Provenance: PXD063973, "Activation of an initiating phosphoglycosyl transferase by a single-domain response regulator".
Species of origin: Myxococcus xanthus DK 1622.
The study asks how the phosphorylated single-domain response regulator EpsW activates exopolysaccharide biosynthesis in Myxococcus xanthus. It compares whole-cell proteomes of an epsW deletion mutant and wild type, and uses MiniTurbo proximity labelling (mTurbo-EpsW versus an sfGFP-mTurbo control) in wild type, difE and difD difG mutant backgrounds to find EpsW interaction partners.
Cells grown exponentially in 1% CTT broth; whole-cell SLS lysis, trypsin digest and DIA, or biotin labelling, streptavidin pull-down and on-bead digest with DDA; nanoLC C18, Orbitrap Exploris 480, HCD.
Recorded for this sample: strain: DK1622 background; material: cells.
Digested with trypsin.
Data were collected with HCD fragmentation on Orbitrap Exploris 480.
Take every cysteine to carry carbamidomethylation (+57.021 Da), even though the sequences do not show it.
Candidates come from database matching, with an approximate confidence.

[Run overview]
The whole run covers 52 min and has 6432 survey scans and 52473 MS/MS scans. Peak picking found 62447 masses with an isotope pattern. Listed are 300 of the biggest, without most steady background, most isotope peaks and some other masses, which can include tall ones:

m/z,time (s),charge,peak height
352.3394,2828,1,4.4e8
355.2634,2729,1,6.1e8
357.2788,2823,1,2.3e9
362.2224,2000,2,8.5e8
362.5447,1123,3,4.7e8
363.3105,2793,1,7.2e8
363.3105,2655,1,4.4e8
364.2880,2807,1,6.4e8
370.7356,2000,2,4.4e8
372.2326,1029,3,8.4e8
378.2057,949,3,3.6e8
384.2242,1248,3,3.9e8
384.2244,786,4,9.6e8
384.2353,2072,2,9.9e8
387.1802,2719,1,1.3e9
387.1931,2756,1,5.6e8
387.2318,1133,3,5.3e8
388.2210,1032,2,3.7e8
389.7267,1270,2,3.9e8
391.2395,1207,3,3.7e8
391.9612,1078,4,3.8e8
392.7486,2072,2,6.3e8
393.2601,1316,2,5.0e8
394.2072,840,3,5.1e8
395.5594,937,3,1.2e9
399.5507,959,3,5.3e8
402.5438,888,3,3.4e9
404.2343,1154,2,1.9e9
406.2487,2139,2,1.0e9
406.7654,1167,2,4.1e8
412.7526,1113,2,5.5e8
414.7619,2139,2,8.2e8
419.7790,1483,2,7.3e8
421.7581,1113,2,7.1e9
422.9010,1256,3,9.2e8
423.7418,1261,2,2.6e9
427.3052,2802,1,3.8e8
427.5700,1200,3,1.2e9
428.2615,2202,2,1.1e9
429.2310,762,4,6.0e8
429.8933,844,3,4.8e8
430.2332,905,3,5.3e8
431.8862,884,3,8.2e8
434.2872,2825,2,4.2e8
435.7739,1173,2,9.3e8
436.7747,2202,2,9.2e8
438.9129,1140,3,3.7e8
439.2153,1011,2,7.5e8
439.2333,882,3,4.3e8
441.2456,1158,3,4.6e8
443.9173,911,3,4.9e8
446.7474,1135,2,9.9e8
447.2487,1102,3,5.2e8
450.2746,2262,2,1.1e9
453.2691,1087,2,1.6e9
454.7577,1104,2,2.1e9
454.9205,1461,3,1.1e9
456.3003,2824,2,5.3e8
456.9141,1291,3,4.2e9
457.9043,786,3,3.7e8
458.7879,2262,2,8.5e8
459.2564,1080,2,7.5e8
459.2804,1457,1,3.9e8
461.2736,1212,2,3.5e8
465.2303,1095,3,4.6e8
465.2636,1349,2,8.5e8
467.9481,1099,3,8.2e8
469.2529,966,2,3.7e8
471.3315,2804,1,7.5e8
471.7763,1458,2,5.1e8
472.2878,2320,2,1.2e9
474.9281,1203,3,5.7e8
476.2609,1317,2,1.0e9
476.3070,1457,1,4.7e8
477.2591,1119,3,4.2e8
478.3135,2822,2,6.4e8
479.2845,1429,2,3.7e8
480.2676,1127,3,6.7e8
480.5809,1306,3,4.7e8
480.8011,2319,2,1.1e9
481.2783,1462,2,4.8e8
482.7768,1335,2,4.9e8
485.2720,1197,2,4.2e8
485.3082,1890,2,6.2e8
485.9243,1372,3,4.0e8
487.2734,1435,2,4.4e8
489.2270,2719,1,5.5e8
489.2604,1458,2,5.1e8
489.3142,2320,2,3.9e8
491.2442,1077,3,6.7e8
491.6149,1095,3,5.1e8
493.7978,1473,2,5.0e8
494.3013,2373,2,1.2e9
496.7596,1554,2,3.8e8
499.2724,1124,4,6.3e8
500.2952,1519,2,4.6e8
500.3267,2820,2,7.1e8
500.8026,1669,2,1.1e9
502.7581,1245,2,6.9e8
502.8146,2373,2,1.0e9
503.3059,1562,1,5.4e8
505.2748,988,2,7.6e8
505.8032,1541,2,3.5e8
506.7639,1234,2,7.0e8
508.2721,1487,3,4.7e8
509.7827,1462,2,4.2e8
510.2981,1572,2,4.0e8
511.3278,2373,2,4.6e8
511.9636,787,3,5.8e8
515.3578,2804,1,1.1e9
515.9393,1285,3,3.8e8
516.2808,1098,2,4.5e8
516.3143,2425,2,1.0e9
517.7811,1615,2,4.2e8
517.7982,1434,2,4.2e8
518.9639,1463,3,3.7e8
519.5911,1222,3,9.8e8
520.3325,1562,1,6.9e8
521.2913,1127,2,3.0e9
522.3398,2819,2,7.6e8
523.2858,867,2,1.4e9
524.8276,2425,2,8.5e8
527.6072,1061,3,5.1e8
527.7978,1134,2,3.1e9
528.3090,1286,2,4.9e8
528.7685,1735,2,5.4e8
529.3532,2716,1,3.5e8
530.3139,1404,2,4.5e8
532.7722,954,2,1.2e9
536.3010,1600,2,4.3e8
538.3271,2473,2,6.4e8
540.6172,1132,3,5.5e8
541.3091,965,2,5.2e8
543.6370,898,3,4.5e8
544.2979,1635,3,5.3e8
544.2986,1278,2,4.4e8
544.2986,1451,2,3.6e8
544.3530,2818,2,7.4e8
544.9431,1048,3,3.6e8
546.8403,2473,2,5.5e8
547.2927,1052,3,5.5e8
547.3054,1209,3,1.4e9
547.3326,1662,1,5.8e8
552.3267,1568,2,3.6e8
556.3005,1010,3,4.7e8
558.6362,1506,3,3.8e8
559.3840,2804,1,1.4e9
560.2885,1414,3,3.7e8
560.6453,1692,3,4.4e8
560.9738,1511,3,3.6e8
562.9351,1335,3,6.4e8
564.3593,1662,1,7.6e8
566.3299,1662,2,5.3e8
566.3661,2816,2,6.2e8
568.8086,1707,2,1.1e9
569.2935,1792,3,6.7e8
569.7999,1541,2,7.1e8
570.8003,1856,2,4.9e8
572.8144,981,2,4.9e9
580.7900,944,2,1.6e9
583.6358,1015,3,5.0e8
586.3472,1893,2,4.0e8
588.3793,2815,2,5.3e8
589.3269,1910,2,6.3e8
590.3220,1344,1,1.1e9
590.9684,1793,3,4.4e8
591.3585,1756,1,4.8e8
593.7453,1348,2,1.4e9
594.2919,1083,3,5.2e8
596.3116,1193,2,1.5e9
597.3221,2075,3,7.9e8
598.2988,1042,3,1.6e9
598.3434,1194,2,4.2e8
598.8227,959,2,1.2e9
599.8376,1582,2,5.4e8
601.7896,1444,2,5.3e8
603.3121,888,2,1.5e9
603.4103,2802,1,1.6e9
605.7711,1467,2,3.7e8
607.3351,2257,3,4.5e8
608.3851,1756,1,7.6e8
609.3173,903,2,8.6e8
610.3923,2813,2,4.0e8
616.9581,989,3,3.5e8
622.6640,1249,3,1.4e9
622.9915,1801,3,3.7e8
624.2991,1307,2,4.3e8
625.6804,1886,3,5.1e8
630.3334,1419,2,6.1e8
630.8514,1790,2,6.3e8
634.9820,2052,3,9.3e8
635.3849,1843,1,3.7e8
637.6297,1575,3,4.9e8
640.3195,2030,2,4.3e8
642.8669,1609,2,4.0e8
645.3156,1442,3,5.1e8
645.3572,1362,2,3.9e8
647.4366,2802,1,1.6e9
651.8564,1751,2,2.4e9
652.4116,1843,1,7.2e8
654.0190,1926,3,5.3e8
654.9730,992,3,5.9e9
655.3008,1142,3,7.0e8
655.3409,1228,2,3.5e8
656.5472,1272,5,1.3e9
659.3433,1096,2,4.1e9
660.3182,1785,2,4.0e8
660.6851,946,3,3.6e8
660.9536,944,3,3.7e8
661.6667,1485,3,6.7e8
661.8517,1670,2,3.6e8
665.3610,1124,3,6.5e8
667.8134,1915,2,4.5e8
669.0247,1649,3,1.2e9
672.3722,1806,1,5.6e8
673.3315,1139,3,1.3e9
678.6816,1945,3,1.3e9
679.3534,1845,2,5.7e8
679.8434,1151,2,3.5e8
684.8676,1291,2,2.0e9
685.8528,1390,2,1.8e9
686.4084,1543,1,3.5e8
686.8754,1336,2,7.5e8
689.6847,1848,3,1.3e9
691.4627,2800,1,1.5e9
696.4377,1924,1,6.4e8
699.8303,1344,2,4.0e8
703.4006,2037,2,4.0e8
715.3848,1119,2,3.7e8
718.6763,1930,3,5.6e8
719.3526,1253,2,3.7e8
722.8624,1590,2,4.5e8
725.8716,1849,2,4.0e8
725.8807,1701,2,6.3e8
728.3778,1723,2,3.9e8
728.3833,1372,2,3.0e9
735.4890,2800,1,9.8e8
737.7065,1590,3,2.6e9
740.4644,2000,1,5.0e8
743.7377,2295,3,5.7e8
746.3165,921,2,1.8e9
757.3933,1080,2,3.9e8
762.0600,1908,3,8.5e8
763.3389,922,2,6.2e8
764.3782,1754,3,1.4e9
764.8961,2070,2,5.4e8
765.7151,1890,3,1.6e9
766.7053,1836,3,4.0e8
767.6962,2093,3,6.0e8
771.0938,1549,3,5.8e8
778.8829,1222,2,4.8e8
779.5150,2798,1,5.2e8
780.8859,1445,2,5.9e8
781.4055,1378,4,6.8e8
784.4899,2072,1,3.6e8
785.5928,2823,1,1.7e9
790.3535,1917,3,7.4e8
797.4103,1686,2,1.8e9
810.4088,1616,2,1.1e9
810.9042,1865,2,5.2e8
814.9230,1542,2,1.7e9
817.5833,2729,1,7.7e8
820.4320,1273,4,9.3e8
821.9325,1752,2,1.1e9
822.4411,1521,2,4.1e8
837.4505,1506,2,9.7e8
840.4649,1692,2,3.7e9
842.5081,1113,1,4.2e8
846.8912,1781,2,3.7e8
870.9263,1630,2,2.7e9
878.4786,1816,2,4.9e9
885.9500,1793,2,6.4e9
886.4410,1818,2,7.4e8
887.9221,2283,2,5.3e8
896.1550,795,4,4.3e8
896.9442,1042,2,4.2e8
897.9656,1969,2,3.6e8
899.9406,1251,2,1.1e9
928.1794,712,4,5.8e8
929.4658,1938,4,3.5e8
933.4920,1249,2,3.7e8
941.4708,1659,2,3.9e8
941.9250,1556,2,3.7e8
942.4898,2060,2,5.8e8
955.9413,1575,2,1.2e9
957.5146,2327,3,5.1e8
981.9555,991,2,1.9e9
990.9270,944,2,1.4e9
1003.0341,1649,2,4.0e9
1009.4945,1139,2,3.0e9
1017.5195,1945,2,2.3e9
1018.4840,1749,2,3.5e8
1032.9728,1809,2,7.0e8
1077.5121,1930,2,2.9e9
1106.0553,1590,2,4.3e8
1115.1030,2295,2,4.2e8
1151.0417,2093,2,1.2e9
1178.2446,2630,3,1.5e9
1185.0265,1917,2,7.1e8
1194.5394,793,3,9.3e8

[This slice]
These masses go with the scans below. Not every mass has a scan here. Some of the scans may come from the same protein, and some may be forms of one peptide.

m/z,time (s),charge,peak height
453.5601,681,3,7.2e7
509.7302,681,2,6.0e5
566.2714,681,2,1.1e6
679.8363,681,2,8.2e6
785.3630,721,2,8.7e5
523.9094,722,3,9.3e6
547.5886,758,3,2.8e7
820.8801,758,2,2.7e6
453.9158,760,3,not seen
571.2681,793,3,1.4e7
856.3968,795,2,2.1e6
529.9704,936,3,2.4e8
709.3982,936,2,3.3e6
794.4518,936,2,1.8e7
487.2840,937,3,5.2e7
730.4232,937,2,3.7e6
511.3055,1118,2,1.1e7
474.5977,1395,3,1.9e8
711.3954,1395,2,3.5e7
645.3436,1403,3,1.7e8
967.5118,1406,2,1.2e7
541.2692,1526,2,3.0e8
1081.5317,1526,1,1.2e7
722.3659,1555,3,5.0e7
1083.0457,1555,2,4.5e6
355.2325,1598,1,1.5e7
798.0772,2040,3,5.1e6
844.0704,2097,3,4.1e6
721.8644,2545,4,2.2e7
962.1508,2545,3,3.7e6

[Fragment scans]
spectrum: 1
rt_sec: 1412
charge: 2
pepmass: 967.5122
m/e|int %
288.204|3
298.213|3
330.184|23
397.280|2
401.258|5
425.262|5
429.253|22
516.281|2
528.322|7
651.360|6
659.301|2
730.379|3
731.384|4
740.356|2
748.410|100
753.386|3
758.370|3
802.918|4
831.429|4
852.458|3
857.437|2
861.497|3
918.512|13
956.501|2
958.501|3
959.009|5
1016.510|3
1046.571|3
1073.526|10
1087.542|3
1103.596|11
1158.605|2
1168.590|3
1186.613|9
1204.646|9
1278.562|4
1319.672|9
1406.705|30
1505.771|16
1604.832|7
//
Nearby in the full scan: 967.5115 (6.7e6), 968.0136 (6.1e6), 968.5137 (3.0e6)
Explained peaks: {"y6": 748.41, "y13": 1406.71, "b3": 330.18, "b4": 429.25, "y14": 1505.77, "y8": 918.51, "y10": 1103.60, "b11": 1073.53, "y11": 1204.65, "y12": 1319.67, "b12": 1186.61, "b5": 528.32, "y15": 1604.83, "y5": 651.36, "precursor-NH3^2+": 959.01, "y3": 425.26, "a4": 401.26, "y15^2+": 802.92, "y6-NH3": 731.38, "b8": 831.43, "precursor-H2O^2+": 958.50, "b10": 1016.51, "y9": 1046.57, "b7": 730.38, "y14^2+": 753.39, "y16^2+": 852.46, "int. VVV": 298.21, "y7": 861.50, "y2": 288.20, "b12-H2O": 1168.59}
Call: VMVVVSDTGQGIPPEHLR
Chance of being right: 0.99
Source protein: histidine kinase (MXAN_0612, Q1DEP3)

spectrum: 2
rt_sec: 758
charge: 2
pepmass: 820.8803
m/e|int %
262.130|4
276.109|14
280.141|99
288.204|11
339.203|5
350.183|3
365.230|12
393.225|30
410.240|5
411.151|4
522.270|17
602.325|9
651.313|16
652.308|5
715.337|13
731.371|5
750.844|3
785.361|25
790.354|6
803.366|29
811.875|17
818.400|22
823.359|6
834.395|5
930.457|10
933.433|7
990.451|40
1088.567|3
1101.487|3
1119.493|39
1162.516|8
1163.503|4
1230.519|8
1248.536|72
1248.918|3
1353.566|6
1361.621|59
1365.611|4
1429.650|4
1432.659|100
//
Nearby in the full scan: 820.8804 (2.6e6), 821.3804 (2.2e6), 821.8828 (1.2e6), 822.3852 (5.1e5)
Explained peaks: {"y13": 1432.66, "b3": 280.14, "y11": 1248.54, "y12": 1361.62, "y9": 990.45, "y10": 1119.49, "b4": 393.23, "y14^2+": 785.36, "y7": 818.40, "b5": 522.27, "precursor-H2O^2+": 811.88, "b6": 651.31, "a4": 365.23, "y2": 288.20, "y5": 602.33, "y11-H2O": 1230.52, "y8": 933.43, "b8": 823.36, "b13": 1353.57, "y6": 731.37, "b3-H2O": 262.13, "y10-H2O": 1101.49}
Call: AHAIEEGDSEANEIR
Chance of being right: 0.99
Source protein: histidine kinase (MXAN_0612, Q1DEP3)

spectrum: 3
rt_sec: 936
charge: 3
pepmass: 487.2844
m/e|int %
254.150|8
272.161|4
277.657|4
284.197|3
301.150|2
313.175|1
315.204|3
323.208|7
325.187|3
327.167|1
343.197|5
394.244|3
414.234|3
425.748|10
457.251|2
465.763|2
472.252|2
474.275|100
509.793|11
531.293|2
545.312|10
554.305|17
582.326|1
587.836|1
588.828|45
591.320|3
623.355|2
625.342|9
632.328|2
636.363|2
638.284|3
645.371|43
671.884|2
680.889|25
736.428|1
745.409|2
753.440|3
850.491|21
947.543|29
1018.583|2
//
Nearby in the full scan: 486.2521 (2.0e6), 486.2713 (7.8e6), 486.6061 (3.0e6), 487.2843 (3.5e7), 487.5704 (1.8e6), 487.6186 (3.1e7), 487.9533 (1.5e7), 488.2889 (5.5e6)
Explained peaks: {"y9^2+": 474.28, "y12^2+": 588.83, "y13^2+": 645.37, "y9": 947.54, "y14^2+": 680.89, "y8": 850.49, "y5": 554.31, "y10^2+": 509.79, "y11^2+": 545.31, "y8^2+": 425.75, "y6": 625.34, "int. ALS-H2O": 254.15, "int. PPK": 323.21, "int. ALSA": 343.20, "int. ALS": 272.16, "y5^2+": 277.66, "y7": 753.44, "b3": 284.20, "int. APPK": 394.24, "y9-NH3^2+": 465.76, "y10": 1018.58, "y4": 457.25, "y13-H2O^2+": 636.36, "y14-H2O^2+": 671.88, "y6^2+": 313.18, "int. SAAP": 327.17}
Call: VALSAAPPKAPANRP
Chance of being right: 0.99
Source protein: histidine kinase (MXAN_0612, Q1DEP3)

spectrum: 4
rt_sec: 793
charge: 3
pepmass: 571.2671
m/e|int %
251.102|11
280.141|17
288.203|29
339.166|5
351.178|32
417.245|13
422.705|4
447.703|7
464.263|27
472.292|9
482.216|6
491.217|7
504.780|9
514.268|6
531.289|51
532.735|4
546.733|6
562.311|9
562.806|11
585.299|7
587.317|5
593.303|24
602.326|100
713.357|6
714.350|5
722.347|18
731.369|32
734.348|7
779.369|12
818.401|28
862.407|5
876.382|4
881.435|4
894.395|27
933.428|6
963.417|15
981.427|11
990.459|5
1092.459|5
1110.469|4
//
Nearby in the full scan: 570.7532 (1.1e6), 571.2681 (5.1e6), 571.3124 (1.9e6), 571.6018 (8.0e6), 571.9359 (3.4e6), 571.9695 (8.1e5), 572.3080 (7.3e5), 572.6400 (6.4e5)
Against scan 2, the neutral mass is about 71.03 Da heavier. Recurring here: scan 2's y2, y5, y6, y7 and y8. Moved by the same mass: scan 2's b3 to 351.18 (b4 here), b4 to 464.26 (b5 here), b5 to 593.30 (b6 here), b6 to 722.35 (b7 here), b8 to 894.40 (b9 here).
Explained peaks: {"y5": 602.33, "y4": 531.29, "y6": 731.37, "b4": 351.18, "y2": 288.20, "y7": 818.40, "b5": 464.26, "b9": 894.40, "b6": 593.30, "b7": 722.35, "b3": 280.14, "b10-H2O": 963.42, "y3": 417.25, "b8": 779.37, "b10": 981.43, "b10^2+": 491.22, "b9^2+": 447.70, "y5-NH3": 585.30, "b10-H2O^2+": 482.22, "y8": 933.43, "b11-H2O^2+": 546.73, "y6-H2O": 713.36, "y4-NH3": 514.27, "b11-H2O": 1092.46, "b11": 1110.47, "b9-H2O": 876.38}
Call: AAHAIEEGDSEANEIR
Chance of being right: 0.99
Source protein: histidine kinase (MXAN_0612, Q1DEP3)

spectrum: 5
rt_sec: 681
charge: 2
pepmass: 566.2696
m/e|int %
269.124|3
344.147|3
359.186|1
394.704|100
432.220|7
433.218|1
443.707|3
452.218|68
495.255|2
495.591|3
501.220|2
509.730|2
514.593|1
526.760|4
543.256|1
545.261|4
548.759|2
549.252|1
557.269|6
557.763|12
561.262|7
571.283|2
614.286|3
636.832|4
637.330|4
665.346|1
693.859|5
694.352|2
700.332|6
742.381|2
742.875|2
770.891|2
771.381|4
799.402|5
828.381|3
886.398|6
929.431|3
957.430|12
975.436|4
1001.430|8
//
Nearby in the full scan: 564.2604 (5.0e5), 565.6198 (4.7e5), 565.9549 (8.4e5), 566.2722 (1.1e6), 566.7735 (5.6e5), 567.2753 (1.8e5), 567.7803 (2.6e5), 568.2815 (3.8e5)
Explained peaks: {"y7^2+": 394.70, "y8^2+": 452.22, "b9": 957.43, "precursor-NH3^2+": 557.76, "y9-NH3": 1001.43, "y5": 561.26, "y4": 432.22, "precursor-H2O^2+": 557.27, "y8-NH3": 886.40, "b6": 700.33, "y7-NH3": 771.38, "y8-NH3^2+": 443.71, "b8": 828.38, "a9": 929.43, "b3": 344.15, "b5": 571.28, "y9^2+": 509.73, "y9-NH3^2+": 501.22, "y5-H2O": 543.26, "y6^2+": 359.19}
Call: LDDAREGAER
Chance of being right: 0.90
Source protein: histidine kinase (MXAN_0612, Q1DEP3)

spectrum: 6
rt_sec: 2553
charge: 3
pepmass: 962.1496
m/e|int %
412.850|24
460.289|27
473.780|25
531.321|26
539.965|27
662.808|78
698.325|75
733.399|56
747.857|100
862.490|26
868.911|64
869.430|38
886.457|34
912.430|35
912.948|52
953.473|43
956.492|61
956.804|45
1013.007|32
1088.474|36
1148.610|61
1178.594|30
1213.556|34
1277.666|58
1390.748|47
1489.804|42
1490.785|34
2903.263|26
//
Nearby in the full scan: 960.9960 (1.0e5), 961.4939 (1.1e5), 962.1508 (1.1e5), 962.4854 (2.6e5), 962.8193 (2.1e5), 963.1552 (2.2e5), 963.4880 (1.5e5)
Explained peaks: {"b14^2+": 747.86, "b12^2+": 662.81, "b13^2+": 698.33, "b16^2+": 868.91, "y11": 1148.61, "y18^2+": 956.49, "y12": 1277.67, "y7": 733.40, "y13": 1390.75, "b18-NH3^2+": 953.47, "y14": 1489.80, "b10": 1088.47, "b17^2+": 912.43, "y22^2+": 1178.59, "y4": 460.29, "y5": 531.32}
Call: VEDGKEESVDVHAVLESVTQMAASVVR
Chance of being right: 0.90
Source protein: histidine kinase (MXAN_0612, Q1DEP3)

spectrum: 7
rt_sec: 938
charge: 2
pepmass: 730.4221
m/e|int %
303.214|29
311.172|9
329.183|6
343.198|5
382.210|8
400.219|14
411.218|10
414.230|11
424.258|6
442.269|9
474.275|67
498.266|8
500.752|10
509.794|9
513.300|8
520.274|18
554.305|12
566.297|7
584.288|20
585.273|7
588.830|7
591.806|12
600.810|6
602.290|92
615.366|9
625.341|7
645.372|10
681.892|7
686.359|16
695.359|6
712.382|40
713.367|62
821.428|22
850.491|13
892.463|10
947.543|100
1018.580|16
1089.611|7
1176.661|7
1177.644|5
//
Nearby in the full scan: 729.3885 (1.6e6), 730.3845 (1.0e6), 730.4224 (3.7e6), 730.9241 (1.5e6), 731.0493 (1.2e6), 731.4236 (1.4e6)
The same neutral mass as scan 3, in a different charge state and at about the same time. Shared peaks include scan 3's y6, y8, y9, y9^2+, y10, y10^2+, y12^2+ and y13^2+.
Explained peaks: {"y9": 947.54, "y9^2+": 474.28, "y10": 1018.58, "y8": 850.49, "y5": 554.31, "y13^2+": 645.37, "b5": 442.27, "y10^2+": 509.79, "b6": 513.30, "y6": 625.34, "y12^2+": 588.83, "y11": 1089.61, "y12": 1176.66, "b5-H2O": 424.26, "int. ALSA": 343.20}
Call: VALSAAPPKAPANRP
Chance of being right: 0.99
Source protein: histidine kinase (MXAN_0612, Q1DEP3)

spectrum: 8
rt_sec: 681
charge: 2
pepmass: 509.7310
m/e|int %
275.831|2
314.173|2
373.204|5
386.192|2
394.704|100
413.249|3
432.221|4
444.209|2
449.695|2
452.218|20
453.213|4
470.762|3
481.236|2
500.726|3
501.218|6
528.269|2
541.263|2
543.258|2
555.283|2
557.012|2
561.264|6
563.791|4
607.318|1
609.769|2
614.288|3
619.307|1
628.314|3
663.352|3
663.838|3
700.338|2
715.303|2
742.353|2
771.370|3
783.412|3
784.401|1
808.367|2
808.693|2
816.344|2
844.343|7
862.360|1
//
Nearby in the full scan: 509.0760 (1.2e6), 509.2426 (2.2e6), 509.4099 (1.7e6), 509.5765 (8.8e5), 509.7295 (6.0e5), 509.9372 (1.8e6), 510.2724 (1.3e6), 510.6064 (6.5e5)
Relative to scan 5, this peptide measures about 113.08 Da lighter. The two peak together, so the shorter may have broken off the longer in the ion source. Recurring here: that scan's y4, y5, y7^2+ and y8^2+. Moved by the same mass: scan 5's b8 to 715.30 (b7 here), b9 to 844.34 (b8 here).
Explained peaks: {"y7^2+": 394.70, "y8^2+": 452.22, "b8": 844.34, "precursor-NH3^2+": 501.22, "y5": 561.26, "y4": 432.22, "precursor-H2O^2+": 500.73, "y7-NH3": 771.37, "y6-NH3": 700.34, "b7": 715.30, "y7-NH3^2+": 386.19, "y5-H2O": 543.26}
Call: DDAREGAER
Chance of being right: 0.99
Source protein: histidine kinase (MXAN_0612, Q1DEP3)

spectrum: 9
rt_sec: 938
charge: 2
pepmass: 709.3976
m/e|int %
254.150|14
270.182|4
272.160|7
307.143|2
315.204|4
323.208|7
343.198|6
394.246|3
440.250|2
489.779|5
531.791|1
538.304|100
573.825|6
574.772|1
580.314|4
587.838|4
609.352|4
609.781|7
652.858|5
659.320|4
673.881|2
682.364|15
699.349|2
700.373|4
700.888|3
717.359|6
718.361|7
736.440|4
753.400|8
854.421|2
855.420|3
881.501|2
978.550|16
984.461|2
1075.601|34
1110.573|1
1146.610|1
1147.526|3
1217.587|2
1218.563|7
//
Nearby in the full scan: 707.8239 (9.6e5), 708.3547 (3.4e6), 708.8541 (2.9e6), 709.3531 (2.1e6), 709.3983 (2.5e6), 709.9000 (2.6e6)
Explained peaks: {"y11^2+": 538.30, "y11": 1075.60, "y10": 978.55, "y7": 682.36, "b3-H2O": 254.15, "y8": 753.40, "b3": 272.16, "int. PPK": 323.21, "b4": 343.20, "y12^2+": 573.83, "y10^2+": 489.78, "y14^2+": 652.86, "b8": 736.44, "a4": 315.20, "b12^2+": 587.84, "precursor-NH3^2+": 700.89, "int. APPK": 394.25, "y9": 881.50, "b5": 440.25}
Call: LSAAPPKAPANRPGA
Chance of being right: 0.99
Source protein: histidine kinase (MXAN_0612, Q1DEP3)

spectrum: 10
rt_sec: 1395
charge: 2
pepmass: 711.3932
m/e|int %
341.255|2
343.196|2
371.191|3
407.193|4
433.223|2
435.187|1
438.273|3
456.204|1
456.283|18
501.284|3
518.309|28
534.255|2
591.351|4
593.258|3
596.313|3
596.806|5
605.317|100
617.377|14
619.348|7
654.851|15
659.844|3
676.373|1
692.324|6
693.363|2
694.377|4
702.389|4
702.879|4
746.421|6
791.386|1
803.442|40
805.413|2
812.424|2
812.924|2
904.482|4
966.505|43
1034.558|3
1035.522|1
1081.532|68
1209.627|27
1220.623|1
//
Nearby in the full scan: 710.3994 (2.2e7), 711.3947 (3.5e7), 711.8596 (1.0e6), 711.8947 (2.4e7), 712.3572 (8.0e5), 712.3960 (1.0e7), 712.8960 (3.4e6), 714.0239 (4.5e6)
Explained peaks: {"y10^2+": 605.32, "y9": 1081.53, "y8": 966.51, "y7": 803.44, "y4": 518.31, "y10": 1209.63, "b4": 456.28, "y11^2+": 654.85, "y5": 617.38, "b5": 619.35, "y6": 746.42, "y10-NH3^2+": 596.81, "b8": 904.48, "precursor-H2O^2+": 702.39, "a5": 591.35, "int. KDY": 407.19, "precursor-NH3^2+": 702.88, "b4-H2O": 438.27, "y4-NH3": 501.28, "y10-H2O^2+": 596.31, "int. VKD": 343.20, "b7": 805.41, "b3": 341.26, "b6": 676.37}
Call: LVKDYGEVPFVR
Chance of being right: 0.99
Source protein: histidine kinase (MXAN_0612, Q1DEP3)

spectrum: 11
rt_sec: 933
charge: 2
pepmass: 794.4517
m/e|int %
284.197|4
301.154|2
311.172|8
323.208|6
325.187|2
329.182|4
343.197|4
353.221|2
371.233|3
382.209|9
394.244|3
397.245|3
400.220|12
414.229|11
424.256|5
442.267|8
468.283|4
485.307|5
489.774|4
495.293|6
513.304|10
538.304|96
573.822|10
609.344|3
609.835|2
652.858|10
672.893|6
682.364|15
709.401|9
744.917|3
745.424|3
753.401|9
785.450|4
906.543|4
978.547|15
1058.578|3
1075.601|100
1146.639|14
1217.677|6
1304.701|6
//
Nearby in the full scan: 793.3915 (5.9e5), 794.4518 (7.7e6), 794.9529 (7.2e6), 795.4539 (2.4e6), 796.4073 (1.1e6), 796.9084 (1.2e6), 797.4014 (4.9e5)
Compared with scan 3, this peptide measures about 128.06 Da heavier. The two peak together, so the shorter may have broken off the longer in the ion source. Recurring here: scan 3's b3. Moved by the same mass, divided by the ion's charge: that scan's y5 to 682.36 (y7 here), y6 to 753.40 (y8 here), y8 to 978.55 (y10 here), y8^2+ to 489.77 (y10^2+ here), y9 to 1075.60 (y11 here).
Explained peaks: {"y11": 1075.60, "y11^2+": 538.30, "y7": 682.36, "y10": 978.55, "y12": 1146.64, "y12^2+": 573.82, "b6": 513.30, "y14^2+": 652.86, "y15^2+": 709.40, "y8": 753.40, "b5": 442.27, "b6-H2O": 495.29, "b14^2+": 672.89, "y13": 1217.68, "int. PPK": 323.21, "y14": 1304.70, "b5-H2O": 424.26, "a6": 485.31, "b10": 906.54, "int. ALSA": 343.20, "y10^2+": 489.77, "precursor-H2O^2+": 785.45, "b3": 284.20, "y11-NH3": 1058.58, "y13^2+": 609.34, "int. APPK": 394.24, "y16^2+ isotope": 745.42, "y16^2+": 744.92, "b4": 371.23, "b4-H2O": 353.22}
Call: VALSAAPPKAPANRPGA
Chance of being right: 0.99
Source protein: histidine kinase (MXAN_0612, Q1DEP3)

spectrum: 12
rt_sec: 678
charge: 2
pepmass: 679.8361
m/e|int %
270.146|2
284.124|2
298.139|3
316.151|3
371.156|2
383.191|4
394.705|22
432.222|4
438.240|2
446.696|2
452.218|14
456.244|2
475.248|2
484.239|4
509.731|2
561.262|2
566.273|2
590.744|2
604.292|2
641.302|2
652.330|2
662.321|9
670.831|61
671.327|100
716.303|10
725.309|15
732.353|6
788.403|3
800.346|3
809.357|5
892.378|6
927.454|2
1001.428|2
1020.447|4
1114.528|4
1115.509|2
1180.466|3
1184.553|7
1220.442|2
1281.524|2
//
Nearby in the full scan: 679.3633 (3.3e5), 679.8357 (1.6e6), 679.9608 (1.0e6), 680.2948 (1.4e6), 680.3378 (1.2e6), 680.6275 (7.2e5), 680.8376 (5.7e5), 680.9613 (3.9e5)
Relative to scan 5, the neutral mass is about 227.13 Da heavier. The two peak together, so the shorter may have broken off the longer in the ion source. Recurring here: that scan's y4, y5, y7^2+, y8^2+ and y9^2+. Shifted by that mass: that scan's b6 to 927.45 (b8 here), b9 to 1184.55 (b11 here).
Explained peaks: {"precursor-NH3^2+": 671.33, "precursor-H2O^2+": 670.83, "y7^2+": 394.71, "y8^2+": 452.22, "b11": 1184.55, "y4": 432.22, "y7": 788.40, "y9-NH3": 1001.43, "b8": 927.45, "y10^2+": 566.27, "y9^2+": 509.73, "b4": 456.24, "y5": 561.26}
Call: QVLDDAREGAER
Chance of being right: 0.99
Source protein: histidine kinase (MXAN_0612, Q1DEP3)

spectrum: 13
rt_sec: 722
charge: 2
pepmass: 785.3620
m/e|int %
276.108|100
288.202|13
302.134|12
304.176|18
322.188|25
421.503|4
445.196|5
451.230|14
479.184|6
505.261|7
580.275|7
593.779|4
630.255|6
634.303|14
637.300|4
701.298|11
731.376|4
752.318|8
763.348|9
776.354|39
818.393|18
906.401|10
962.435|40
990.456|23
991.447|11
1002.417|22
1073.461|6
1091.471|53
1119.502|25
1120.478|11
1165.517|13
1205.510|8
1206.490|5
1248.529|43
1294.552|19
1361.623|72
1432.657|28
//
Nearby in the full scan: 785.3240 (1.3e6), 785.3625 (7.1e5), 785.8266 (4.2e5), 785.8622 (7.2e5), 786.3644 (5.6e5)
Compared with scan 2, the neutral mass is about 71.04 Da lighter. Shared peaks include scan 2's y2, y6, y7, y9, y10, y11, y12 and y13. Shifted by that mass: that scan's b4 to 322.19 (b3 here), b5 to 451.23 (b4 here), b6 to 580.28 (b5 here), b8 to 752.32 (b7 here).
Explained peaks: {"y12": 1361.62, "y11": 1248.53, "precursor-H2O^2+": 776.35, "y13": 1432.66, "b3": 322.19, "y10": 1119.50, "y9": 990.46, "b3-H2O": 304.18, "y7": 818.39, "b4": 451.23, "y2": 288.20, "b7": 752.32, "b5": 580.28, "b6": 637.30, "y6": 731.38}
Call: HAIEEGDSEANEIR
Chance of being right: 0.99
Source protein: histidine kinase (MXAN_0612, Q1DEP3)

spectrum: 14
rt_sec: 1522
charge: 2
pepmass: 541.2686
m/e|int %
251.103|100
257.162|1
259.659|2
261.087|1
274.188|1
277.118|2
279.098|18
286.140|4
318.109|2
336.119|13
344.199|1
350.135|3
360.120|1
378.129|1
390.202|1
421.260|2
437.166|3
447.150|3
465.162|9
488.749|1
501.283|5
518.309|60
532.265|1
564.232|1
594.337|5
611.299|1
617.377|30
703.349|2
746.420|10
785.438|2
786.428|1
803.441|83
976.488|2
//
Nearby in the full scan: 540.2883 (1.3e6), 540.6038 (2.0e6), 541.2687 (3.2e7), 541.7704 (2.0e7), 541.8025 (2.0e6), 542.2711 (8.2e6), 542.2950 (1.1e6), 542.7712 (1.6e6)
Relative to scan 10, this peptide measures about 340.25 Da lighter. The peaks in common include that scan's y4, y5, y6 and y7. Shifted by that mass: that scan's b5 to 279.10 (b2 here), b6 to 336.12 (b3 here), b7 to 465.16 (b4 here), b8 to 564.23 (b5 here).
Explained peaks: {"a2": 251.10, "y7": 803.44, "y4": 518.31, "y5": 617.38, "b2": 279.10, "b3": 336.12, "y6": 746.42, "b4": 465.16, "y4-NH3": 501.28, "int. GEV": 286.14, "a4": 437.17, "int. YGE": 350.14, "b4-H2O": 447.15, "y7-H2O": 785.44, "y4^2+": 259.66, "b3-H2O": 318.11, "y3": 421.26, "int. VPF": 344.20, "precursor-H2O^2+": 532.27, "b5": 564.23, "b2-H2O": 261.09, "y2-NH3": 257.16, "y2": 274.19}
Call: DYGEVPFVR
Chance of being right: 0.99
Source protein: histidine kinase (MXAN_0612, Q1DEP3)

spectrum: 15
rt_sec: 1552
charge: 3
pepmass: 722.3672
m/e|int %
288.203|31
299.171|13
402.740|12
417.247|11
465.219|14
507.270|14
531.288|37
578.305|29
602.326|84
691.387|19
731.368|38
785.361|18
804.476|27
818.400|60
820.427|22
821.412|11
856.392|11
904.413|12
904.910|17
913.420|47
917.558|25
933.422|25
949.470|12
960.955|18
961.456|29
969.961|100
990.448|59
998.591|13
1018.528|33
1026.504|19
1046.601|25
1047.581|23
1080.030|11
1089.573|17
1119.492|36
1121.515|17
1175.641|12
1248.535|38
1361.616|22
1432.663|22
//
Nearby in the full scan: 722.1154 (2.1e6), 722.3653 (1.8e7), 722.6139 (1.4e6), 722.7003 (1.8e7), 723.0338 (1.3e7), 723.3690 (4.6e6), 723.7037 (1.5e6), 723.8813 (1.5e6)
Compared with scan 4, the neutral mass is about 453.30 Da heavier. Shared peaks include scan 4's y2, y3, y4, y5, y6, y7 and y8. Shifted by that mass: that scan's b4 to 804.48 (b8 here), b5 to 917.56 (b9 here), b6 to 1046.60 (b10 here), b7 to 1175.64 (b11 here).
Explained peaks: {"y18^2+": 969.96, "y5": 602.33, "y7": 818.40, "y9": 990.45, "y17^2+": 913.42, "y6": 731.37, "y11": 1248.54, "y4": 531.29, "y10": 1119.49, "y2": 288.20, "y18-NH3^2+": 961.46, "b8": 804.48, "b10": 1046.60, "y8": 933.42, "b9": 917.56, "y13": 1432.66, "y12": 1361.62, "y19^2+": 1026.50, "y14^2+": 785.36, "y18-H2O^2+": 960.96, "y17-NH3^2+": 904.91, "int. INA": 299.17, "b11": 1175.64, "y17-H2O^2+": 904.41, "b8^2+": 402.74, "y3": 417.25, "y16^2+": 856.39}
Call: LLINAAHAIEEGDSEANEIR
Chance of being right: 0.99
Source protein: histidine kinase (MXAN_0612, Q1DEP3)

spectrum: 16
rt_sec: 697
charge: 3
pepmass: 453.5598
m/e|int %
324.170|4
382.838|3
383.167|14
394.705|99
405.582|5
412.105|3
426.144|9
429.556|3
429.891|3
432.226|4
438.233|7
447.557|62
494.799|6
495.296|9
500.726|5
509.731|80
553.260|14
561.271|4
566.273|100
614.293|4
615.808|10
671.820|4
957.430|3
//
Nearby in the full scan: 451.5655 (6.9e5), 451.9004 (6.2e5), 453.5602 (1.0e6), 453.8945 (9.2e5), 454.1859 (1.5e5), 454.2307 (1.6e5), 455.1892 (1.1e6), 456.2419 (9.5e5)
Same neutral mass as scan 12, in a different charge state and at about the same time. Recurring here: that scan's y4, y7^2+, y9^2+ and y10^2+.
Explained peaks: {"y10^2+": 566.27, "y7^2+": 394.71, "y9^2+": 509.73, "precursor-H2O^3+": 447.56, "b5-H2O": 553.26, "y11^2+": 615.81, "b4-H2O": 438.23, "y9-H2O^2+": 500.73, "y4": 432.23}
Call: QVLDDAREGAER
Chance of being right: 0.99
Source protein: histidine kinase (MXAN_0612, Q1DEP3)

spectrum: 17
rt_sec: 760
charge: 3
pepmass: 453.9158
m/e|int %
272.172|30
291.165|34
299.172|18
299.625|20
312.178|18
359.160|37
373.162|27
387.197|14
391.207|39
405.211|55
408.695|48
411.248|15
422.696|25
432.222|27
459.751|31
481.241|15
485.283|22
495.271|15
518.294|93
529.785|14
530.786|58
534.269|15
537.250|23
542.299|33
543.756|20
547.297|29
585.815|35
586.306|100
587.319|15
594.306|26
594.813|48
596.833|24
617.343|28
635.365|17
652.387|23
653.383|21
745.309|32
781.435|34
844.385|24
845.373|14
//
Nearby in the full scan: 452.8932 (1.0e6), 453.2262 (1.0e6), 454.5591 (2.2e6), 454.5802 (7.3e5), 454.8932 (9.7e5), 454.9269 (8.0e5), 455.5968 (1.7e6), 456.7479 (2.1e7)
Explained peaks: {"y11-NH3^2+": 586.31, "y10^2+": 530.79, "y11^2+": 594.81, "y11-H2O^2+": 585.82, "y7": 781.44, "y8^2+": 459.75, "y6": 652.39, "b3": 299.17, "y2": 312.18, "y6-NH3": 635.37, "y3": 411.25, "y9^2+": 495.27}
Call: GLQAAHEAGLVHR via the M+1 peak
Chance of being right: 0.99
Source protein: Serine/threonine kinase family protein (MXAN_0117, Q1DG23)

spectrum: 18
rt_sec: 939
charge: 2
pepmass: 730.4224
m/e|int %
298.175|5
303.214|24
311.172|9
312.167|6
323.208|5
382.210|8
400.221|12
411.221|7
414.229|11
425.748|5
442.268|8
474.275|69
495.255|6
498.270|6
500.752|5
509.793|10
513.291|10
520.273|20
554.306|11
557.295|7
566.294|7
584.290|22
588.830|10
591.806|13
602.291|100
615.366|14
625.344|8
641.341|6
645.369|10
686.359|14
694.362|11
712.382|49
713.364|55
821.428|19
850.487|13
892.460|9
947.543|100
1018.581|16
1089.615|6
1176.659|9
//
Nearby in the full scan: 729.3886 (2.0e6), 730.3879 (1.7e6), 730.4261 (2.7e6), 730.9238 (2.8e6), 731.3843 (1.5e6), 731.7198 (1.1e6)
Same precursor as scan 7 and at about the same time. Shared peaks include that scan's y9, y9^2+, y10, y10^2+, y11, y12, y12^2+ and y13^2+.
Explained peaks: {"y9": 947.54, "y9^2+": 474.28, "y10": 1018.58, "y8": 850.49, "y5": 554.31, "y10^2+": 509.79, "y13^2+": 645.37, "y12^2+": 588.83, "y12": 1176.66, "b5": 442.27, "y6": 625.34, "y11": 1089.62, "int. PPK": 323.21, "y8^2+": 425.75}
Call: VALSAAPPKAPANRP
Chance of being right: 0.99
Source protein: histidine kinase (MXAN_0612, Q1DEP3)

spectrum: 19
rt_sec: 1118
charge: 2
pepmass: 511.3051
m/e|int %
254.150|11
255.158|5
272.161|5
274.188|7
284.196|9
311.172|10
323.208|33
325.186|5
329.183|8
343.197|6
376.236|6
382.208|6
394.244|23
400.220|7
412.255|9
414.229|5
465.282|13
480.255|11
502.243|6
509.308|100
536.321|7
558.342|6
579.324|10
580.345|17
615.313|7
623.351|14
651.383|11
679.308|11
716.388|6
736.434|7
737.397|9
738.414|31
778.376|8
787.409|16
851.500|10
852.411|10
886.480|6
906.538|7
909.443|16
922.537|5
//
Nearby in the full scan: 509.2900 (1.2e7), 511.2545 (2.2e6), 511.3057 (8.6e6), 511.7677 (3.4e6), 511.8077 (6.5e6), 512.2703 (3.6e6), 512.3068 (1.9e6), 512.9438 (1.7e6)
Against scan 7, the neutral mass is about 438.23 Da lighter. Shifted by that mass, divided by the ion's charge: scan 7's y8 to 412.26 (y4 here), y9 to 509.31 (y5 here), y9^2+ to 255.16 (y5^2+ here), y10 to 580.35 (y6 here), y11 to 651.38 (y7 here).
Explained peaks: {"y5": 509.31, "int. PPK": 323.21, "y8": 738.41, "y4-H2O": 394.24, "y6": 580.35, "y7": 651.38, "int. ALS-H2O": 254.15, "y9": 851.50, "b3": 284.20, "y4": 412.26, "b10": 906.54, "int. ALSA": 343.20, "int. ALS": 272.16, "y5^2+": 255.16, "y10": 922.54}
Call: VALSAAPPKAP
Chance of being right: 0.99
Source protein: histidine kinase (MXAN_0612, Q1DEP3)

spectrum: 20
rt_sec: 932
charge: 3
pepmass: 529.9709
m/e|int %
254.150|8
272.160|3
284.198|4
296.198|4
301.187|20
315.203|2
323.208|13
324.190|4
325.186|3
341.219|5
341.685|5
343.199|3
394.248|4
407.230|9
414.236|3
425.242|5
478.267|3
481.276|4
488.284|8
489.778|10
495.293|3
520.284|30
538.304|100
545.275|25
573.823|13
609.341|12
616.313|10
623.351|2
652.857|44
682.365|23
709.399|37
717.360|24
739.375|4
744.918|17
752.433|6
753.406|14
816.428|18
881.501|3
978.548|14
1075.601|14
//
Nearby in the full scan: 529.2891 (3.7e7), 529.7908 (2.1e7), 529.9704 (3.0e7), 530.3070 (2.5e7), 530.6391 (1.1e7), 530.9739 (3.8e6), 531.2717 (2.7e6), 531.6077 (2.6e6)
Same neutral mass as scan 11, at another charge and at about the same time. Shared peaks include scan 11's y10^2+, y11, y11^2+, y12^2+, y13^2+, y14^2+, y15^2+ and y16^2+.
Explained peaks: {"y11^2+": 538.30, "y14^2+": 652.86, "y15^2+": 709.40, "y7": 682.37, "y16^2+": 744.92, "y10": 978.55, "y8": 753.41, "y11": 1075.60, "int. PPK": 323.21, "y12^2+": 573.82, "y13^2+": 609.34, "y10^2+": 489.78, "int. ALS-H2O": 254.15, "y7^2+": 341.69, "b3": 284.20, "int. APPK": 394.25, "int. ALS": 272.16, "y9": 881.50, "b6-H2O": 495.29, "int. ALSA": 343.20}
Call: VALSAAPPKAPANRPGA
Chance of being right: 0.99
Source protein: histidine kinase (MXAN_0612, Q1DEP3)
Probable co-eluting peptide: QLVTAPM[+15.9949]PGK/2 at m/z 529.29, with y3 301.19, b3 341.22, y5 545.28, y6 616.31, y7 717.36, y8 816.43

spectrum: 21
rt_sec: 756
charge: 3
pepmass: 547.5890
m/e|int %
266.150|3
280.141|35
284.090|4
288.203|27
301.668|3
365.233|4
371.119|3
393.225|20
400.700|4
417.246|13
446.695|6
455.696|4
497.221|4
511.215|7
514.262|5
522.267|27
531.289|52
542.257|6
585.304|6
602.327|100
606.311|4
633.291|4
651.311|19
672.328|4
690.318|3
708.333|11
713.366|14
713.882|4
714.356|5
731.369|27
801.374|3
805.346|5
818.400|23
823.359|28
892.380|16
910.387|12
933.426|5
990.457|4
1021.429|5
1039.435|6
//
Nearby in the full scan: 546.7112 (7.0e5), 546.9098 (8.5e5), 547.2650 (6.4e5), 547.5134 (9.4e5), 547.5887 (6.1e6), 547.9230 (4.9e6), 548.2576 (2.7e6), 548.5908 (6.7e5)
The same neutral mass as scan 2, at another charge and at about the same time. Shared peaks include that scan's b6, b8, y2, y5, y6, y7, y8 and y9.
Explained peaks: {"y5": 602.33, "y4": 531.29, "b3": 280.14, "b8": 823.36, "y2": 288.20, "y6": 731.37, "b5": 522.27, "y7": 818.40, "b4": 393.23, "b6": 651.31, "b9-H2O": 892.38, "y3": 417.25, "b9": 910.39, "b7": 708.33, "b10-H2O^2+": 511.22, "y5-NH3": 585.30, "b10": 1039.44, "b9-H2O^2+": 446.70, "y4-NH3": 514.26, "b8-H2O": 805.35, "b10-H2O": 1021.43, "y8": 933.43, "y7-H2O^2+": 400.70, "a4": 365.23, "b9^2+": 455.70, "y9": 990.46, "y7-NH3": 801.37, "y4^2+": 266.15, "y5^2+": 301.67, "b7-H2O": 690.32}
Call: AHAIEEGDSEANEIR
Chance of being right: 0.98
Source protein: histidine kinase (MXAN_0612, Q1DEP3)

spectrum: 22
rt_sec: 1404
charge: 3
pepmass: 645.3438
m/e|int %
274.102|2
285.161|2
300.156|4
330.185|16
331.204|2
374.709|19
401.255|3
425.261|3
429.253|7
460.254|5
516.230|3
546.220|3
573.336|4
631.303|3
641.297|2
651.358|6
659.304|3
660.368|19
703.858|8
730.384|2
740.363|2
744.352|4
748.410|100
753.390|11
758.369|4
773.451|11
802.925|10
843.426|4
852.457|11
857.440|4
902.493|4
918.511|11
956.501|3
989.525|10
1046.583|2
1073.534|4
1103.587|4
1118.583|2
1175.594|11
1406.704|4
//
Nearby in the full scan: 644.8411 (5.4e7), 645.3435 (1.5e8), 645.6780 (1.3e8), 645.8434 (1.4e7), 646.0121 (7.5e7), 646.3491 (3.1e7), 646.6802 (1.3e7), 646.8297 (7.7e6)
The same neutral mass as scan 1, at another charge and at about the same time. Recurring here: scan 1's y6, y8, y9, y10, y13, y14^2+, y15^2+ and y16^2+.
Explained peaks: {"y6": 748.41, "y6^2+": 374.71, "b3": 330.19, "y16^2+": 852.46, "y8": 918.51, "y14^2+": 753.39, "y15^2+": 802.93, "y13^2+": 703.86, "b4": 429.25, "y5": 651.36, "b11": 1073.53, "y10": 1103.59, "y13": 1406.70, "y3": 425.26, "a4": 401.26, "b7": 730.38, "y9": 1046.58, "int. DTG": 274.10}
Call: VMVVVSDTGQGIPPEHLR
Chance of being right: 0.99
Source protein: histidine kinase (MXAN_0612, Q1DEP3)

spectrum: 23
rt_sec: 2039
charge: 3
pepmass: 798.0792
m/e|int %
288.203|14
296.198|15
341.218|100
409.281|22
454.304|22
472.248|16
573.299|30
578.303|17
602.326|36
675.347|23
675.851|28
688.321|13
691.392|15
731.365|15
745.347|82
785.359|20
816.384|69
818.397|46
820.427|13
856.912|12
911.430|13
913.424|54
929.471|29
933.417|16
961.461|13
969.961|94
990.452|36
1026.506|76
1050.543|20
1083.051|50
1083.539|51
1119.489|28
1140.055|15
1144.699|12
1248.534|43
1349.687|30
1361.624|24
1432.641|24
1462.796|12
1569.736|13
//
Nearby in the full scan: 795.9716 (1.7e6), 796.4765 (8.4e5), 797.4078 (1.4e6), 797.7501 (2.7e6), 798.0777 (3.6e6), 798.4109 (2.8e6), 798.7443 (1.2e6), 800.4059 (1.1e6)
Relative to scan 15, the neutral mass is about 227.14 Da heavier. The peaks in common include scan 15's y10, y11, y12, y13, y14^2+, y17^2+, y18^2+ and y19^2+. Moved by the same mass: that scan's b9 to 1144.70 (b11 here).
Explained peaks: {"b3": 341.22, "y18^2+": 969.96, "y19^2+": 1026.51, "y17^2+": 913.42, "y20^2+": 1083.05, "y7": 818.40, "y11": 1248.53, "y9": 990.45, "y5": 602.33, "y10": 1119.49, "y13": 1432.64, "y12": 1361.62, "b4": 454.30, "y14^2+": 785.36, "y8": 933.42, "y6": 731.37, "y21^2+": 1140.06, "y2": 288.20, "y14": 1569.74, "y18-NH3^2+": 961.46, "b11": 1144.70}
Call: LNLLINAAHAIEEGDSEANEIR
Chance of being right: 0.99
Source protein: histidine kinase (MXAN_0612, Q1DEP3)

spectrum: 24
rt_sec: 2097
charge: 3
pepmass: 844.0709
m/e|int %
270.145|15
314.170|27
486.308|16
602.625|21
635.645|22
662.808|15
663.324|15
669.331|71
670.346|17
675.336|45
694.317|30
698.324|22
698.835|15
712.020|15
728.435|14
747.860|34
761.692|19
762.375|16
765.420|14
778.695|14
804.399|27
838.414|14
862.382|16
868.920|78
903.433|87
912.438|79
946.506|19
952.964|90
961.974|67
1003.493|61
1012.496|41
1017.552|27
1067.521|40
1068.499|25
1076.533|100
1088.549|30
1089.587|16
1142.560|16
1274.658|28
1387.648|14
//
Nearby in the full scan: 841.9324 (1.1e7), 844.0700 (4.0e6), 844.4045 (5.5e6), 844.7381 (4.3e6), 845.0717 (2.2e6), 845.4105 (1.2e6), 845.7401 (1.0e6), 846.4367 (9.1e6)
Compared with scan 6, this peptide measures about 354.24 Da lighter. Recurring here: scan 6's b12^2+, b13^2+, b14^2+, b16^2+ and b17^2+.
Explained peaks: {"b20^2+": 1076.53, "b18-H2O^2+": 952.96, "b17-H2O^2+": 903.43, "b17^2+": 912.44, "b16^2+": 868.92, "b18^2+": 961.97, "b19-H2O^2+": 1003.49, "b19^2+": 1012.50, "b20-H2O^2+": 1067.52, "b14^2+": 747.86, "int. VDV": 314.17, "b15^2+": 804.40, "b13^2+": 698.32, "y13-H2O^2+": 663.32, "b12^2+": 662.81}
Call: VEDGKEESVDVHAVLESVTQMAAS
Chance of being right: 0.90
Source protein: histidine kinase (MXAN_0612, Q1DEP3)

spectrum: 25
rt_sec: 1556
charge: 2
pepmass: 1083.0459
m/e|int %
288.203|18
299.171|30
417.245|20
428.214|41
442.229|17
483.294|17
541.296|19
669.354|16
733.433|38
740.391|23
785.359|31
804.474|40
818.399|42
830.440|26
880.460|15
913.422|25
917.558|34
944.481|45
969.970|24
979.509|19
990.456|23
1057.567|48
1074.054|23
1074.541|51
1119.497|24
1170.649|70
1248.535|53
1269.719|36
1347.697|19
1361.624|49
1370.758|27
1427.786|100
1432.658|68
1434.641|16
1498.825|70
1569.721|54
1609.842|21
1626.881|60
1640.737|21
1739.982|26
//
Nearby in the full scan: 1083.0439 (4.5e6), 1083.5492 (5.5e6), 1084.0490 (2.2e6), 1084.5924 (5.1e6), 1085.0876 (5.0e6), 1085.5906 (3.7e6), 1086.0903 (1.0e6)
The same neutral mass as scan 15, in a different charge state and at about the same time. Recurring here: scan 15's y9, y10, y11, y12, y13, y14^2+, y17^2+ and y18^2+.
Explained peaks: {"y13": 1432.66, "y14": 1569.72, "y11": 1248.54, "precursor-NH3^2+": 1074.54, "y12": 1361.62, "y7": 818.40, "int. ANEI": 428.21, "b8": 804.47, "b7": 733.43, "b9": 917.56, "y14^2+": 785.36, "int. INA": 299.17, "y17^2+": 913.42, "y10": 1119.50, "y18^2+": 969.97, "precursor-H2O^2+": 1074.05, "y9": 990.46, "y15": 1640.74, "y3": 417.25, "b13": 1347.70, "y2": 288.20}
Call: LLINAAHAIEEGDSEANEIR
Chance of being right: 0.99
Source protein: histidine kinase (MXAN_0612, Q1DEP3)

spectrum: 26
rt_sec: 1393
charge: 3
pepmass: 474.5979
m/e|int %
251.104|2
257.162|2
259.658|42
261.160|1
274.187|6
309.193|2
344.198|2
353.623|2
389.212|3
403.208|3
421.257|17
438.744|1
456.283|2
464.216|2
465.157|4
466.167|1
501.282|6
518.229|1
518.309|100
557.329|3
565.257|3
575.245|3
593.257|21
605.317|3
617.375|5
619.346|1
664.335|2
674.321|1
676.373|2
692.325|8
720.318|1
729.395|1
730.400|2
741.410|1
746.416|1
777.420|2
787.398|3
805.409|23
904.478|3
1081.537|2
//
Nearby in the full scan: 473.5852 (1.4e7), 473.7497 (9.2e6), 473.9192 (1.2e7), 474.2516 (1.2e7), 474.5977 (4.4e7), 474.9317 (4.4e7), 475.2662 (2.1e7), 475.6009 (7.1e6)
Same neutral mass as scan 10, at another charge and at about the same time. The peaks in common include scan 10's b6, b7, b8, y4, y5, y6, y9 and y10^2+.
Explained peaks: {"y4": 518.31, "y4^2+": 259.66, "b7": 805.41, "y3": 421.26, "y4-NH3": 501.28, "y2": 274.19, "y5": 617.38, "y10^2+": 605.32, "b8": 904.48, "b7-H2O": 787.40, "b7^2+": 403.21, "b6": 676.37, "b4": 456.28, "int. KDYG": 464.22, "y2-NH3": 257.16, "int. VPF": 344.20, "y9": 1081.54, "a7": 777.42, "y5^2+": 309.19, "y6-NH3": 729.40, "b5": 619.35, "y6": 746.42}
Call: LVKDYGEVPFVR
Chance of being right: 0.99
Source protein: histidine kinase (MXAN_0612, Q1DEP3)

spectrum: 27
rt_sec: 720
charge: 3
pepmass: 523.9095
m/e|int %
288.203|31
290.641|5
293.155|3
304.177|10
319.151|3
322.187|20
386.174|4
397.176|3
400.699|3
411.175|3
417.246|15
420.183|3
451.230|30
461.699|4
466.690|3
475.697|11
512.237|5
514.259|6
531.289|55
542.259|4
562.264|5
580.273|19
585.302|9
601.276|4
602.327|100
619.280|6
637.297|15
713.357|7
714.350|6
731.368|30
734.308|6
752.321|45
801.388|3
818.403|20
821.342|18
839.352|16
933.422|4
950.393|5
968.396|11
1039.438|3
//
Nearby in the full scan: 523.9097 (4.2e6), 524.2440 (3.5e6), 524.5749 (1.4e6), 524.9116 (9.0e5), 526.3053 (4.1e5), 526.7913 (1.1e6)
Same neutral mass as scan 13, in a different charge state and at about the same time. Shared peaks include that scan's b3, b4, b5, b6, b7, y2, y6 and y7.
Explained peaks: {"y5": 602.33, "y4": 531.29, "b7": 752.32, "y2": 288.20, "y6": 731.37, "b4": 451.23, "y7": 818.40, "b3": 322.19, "b5": 580.27, "b8-H2O": 821.34, "b8": 839.35, "y3": 417.25, "b6": 637.30, "b9-H2O^2+": 475.70, "b9": 968.40, "b3-H2O": 304.18, "y5-NH3": 585.30, "y6-H2O": 713.36, "y4-NH3": 514.26, "b6-H2O": 619.28, "b7-H2O": 734.31, "b5^2+": 290.64, "b9-H2O": 950.39, "b5-H2O": 562.26, "y8": 933.42, "b6^2+": 319.15, "b8^2+": 420.18, "y5-NH3^2+": 293.16, "b8-H2O^2+": 411.18, "y7-H2O^2+": 400.70, "b10": 1039.44}
Call: HAIEEGDSEANEIR
Chance of being right: 0.99
Source protein: histidine kinase (MXAN_0612, Q1DEP3)

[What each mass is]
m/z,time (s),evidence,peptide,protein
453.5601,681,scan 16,QVLDDAREGAER,histidine kinase (Q1DEP3)
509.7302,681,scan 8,DDAREGAER,histidine kinase (Q1DEP3)
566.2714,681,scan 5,LDDAREGAER,histidine kinase (Q1DEP3)
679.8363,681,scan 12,QVLDDAREGAER,histidine kinase (Q1DEP3)
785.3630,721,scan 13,HAIEEGDSEANEIR,histidine kinase (Q1DEP3)
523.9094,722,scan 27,HAIEEGDSEANEIR,histidine kinase (Q1DEP3)
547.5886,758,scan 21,AHAIEEGDSEANEIR,histidine kinase (Q1DEP3)
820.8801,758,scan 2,AHAIEEGDSEANEIR,histidine kinase (Q1DEP3)
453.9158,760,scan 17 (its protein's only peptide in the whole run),GLQAAHEAGLVHR via the M+1 peak,Serine/threonine kinase family protein (Q1DG23) (rests on one peptide)
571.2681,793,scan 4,AAHAIEEGDSEANEIR,histidine kinase (Q1DEP3)
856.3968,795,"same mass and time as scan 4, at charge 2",AAHAIEEGDSEANEIR,histidine kinase (Q1DEP3)
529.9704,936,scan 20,VALSAAPPKAPANRPGA,histidine kinase (Q1DEP3)
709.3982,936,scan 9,LSAAPPKAPANRPGA,histidine kinase (Q1DEP3)
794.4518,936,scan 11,VALSAAPPKAPANRPGA,histidine kinase (Q1DEP3)
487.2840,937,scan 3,VALSAAPPKAPANRP,histidine kinase (Q1DEP3)
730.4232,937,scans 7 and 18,VALSAAPPKAPANRP,histidine kinase (Q1DEP3)
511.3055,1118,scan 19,VALSAAPPKAP,histidine kinase (Q1DEP3)
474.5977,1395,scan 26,LVKDYGEVPFVR,histidine kinase (Q1DEP3)
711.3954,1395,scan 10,LVKDYGEVPFVR,histidine kinase (Q1DEP3)
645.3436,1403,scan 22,VMVVVSDTGQGIPPEHLR,histidine kinase (Q1DEP3)
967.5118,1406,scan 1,VMVVVSDTGQGIPPEHLR,histidine kinase (Q1DEP3)
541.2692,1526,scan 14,DYGEVPFVR,histidine kinase (Q1DEP3)
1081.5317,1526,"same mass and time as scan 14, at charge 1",DYGEVPFVR,histidine kinase (Q1DEP3)
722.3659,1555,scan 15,LLINAAHAIEEGDSEANEIR,histidine kinase (Q1DEP3)
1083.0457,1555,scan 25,LLINAAHAIEEGDSEANEIR,histidine kinase (Q1DEP3)
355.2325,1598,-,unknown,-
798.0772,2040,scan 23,LNLLINAAHAIEEGDSEANEIR,histidine kinase (Q1DEP3)
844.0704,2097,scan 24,VEDGKEESVDVHAVLESVTQMAAS,histidine kinase (Q1DEP3)
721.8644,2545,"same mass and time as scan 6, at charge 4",VEDGKEESVDVHAVLESVTQMAASVVR,histidine kinase (Q1DEP3)
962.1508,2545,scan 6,VEDGKEESVDVHAVLESVTQMAASVVR,histidine kinase (Q1DEP3)

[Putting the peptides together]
- Scans 1, 2, 3, 4, 5, 6, 7, 8, 9, 10, 11, 12, 13, 14, 15, 16, 18, 19, 20, 21, 22, 23, 24, 25, 26 and 27: 17 peptides of histidine kinase (MXAN_0612, Q1DEP3). These scans cover residues 532-543, 557-583, 588-599, 610-631, 642-659 and 707-723 of its 723 residues.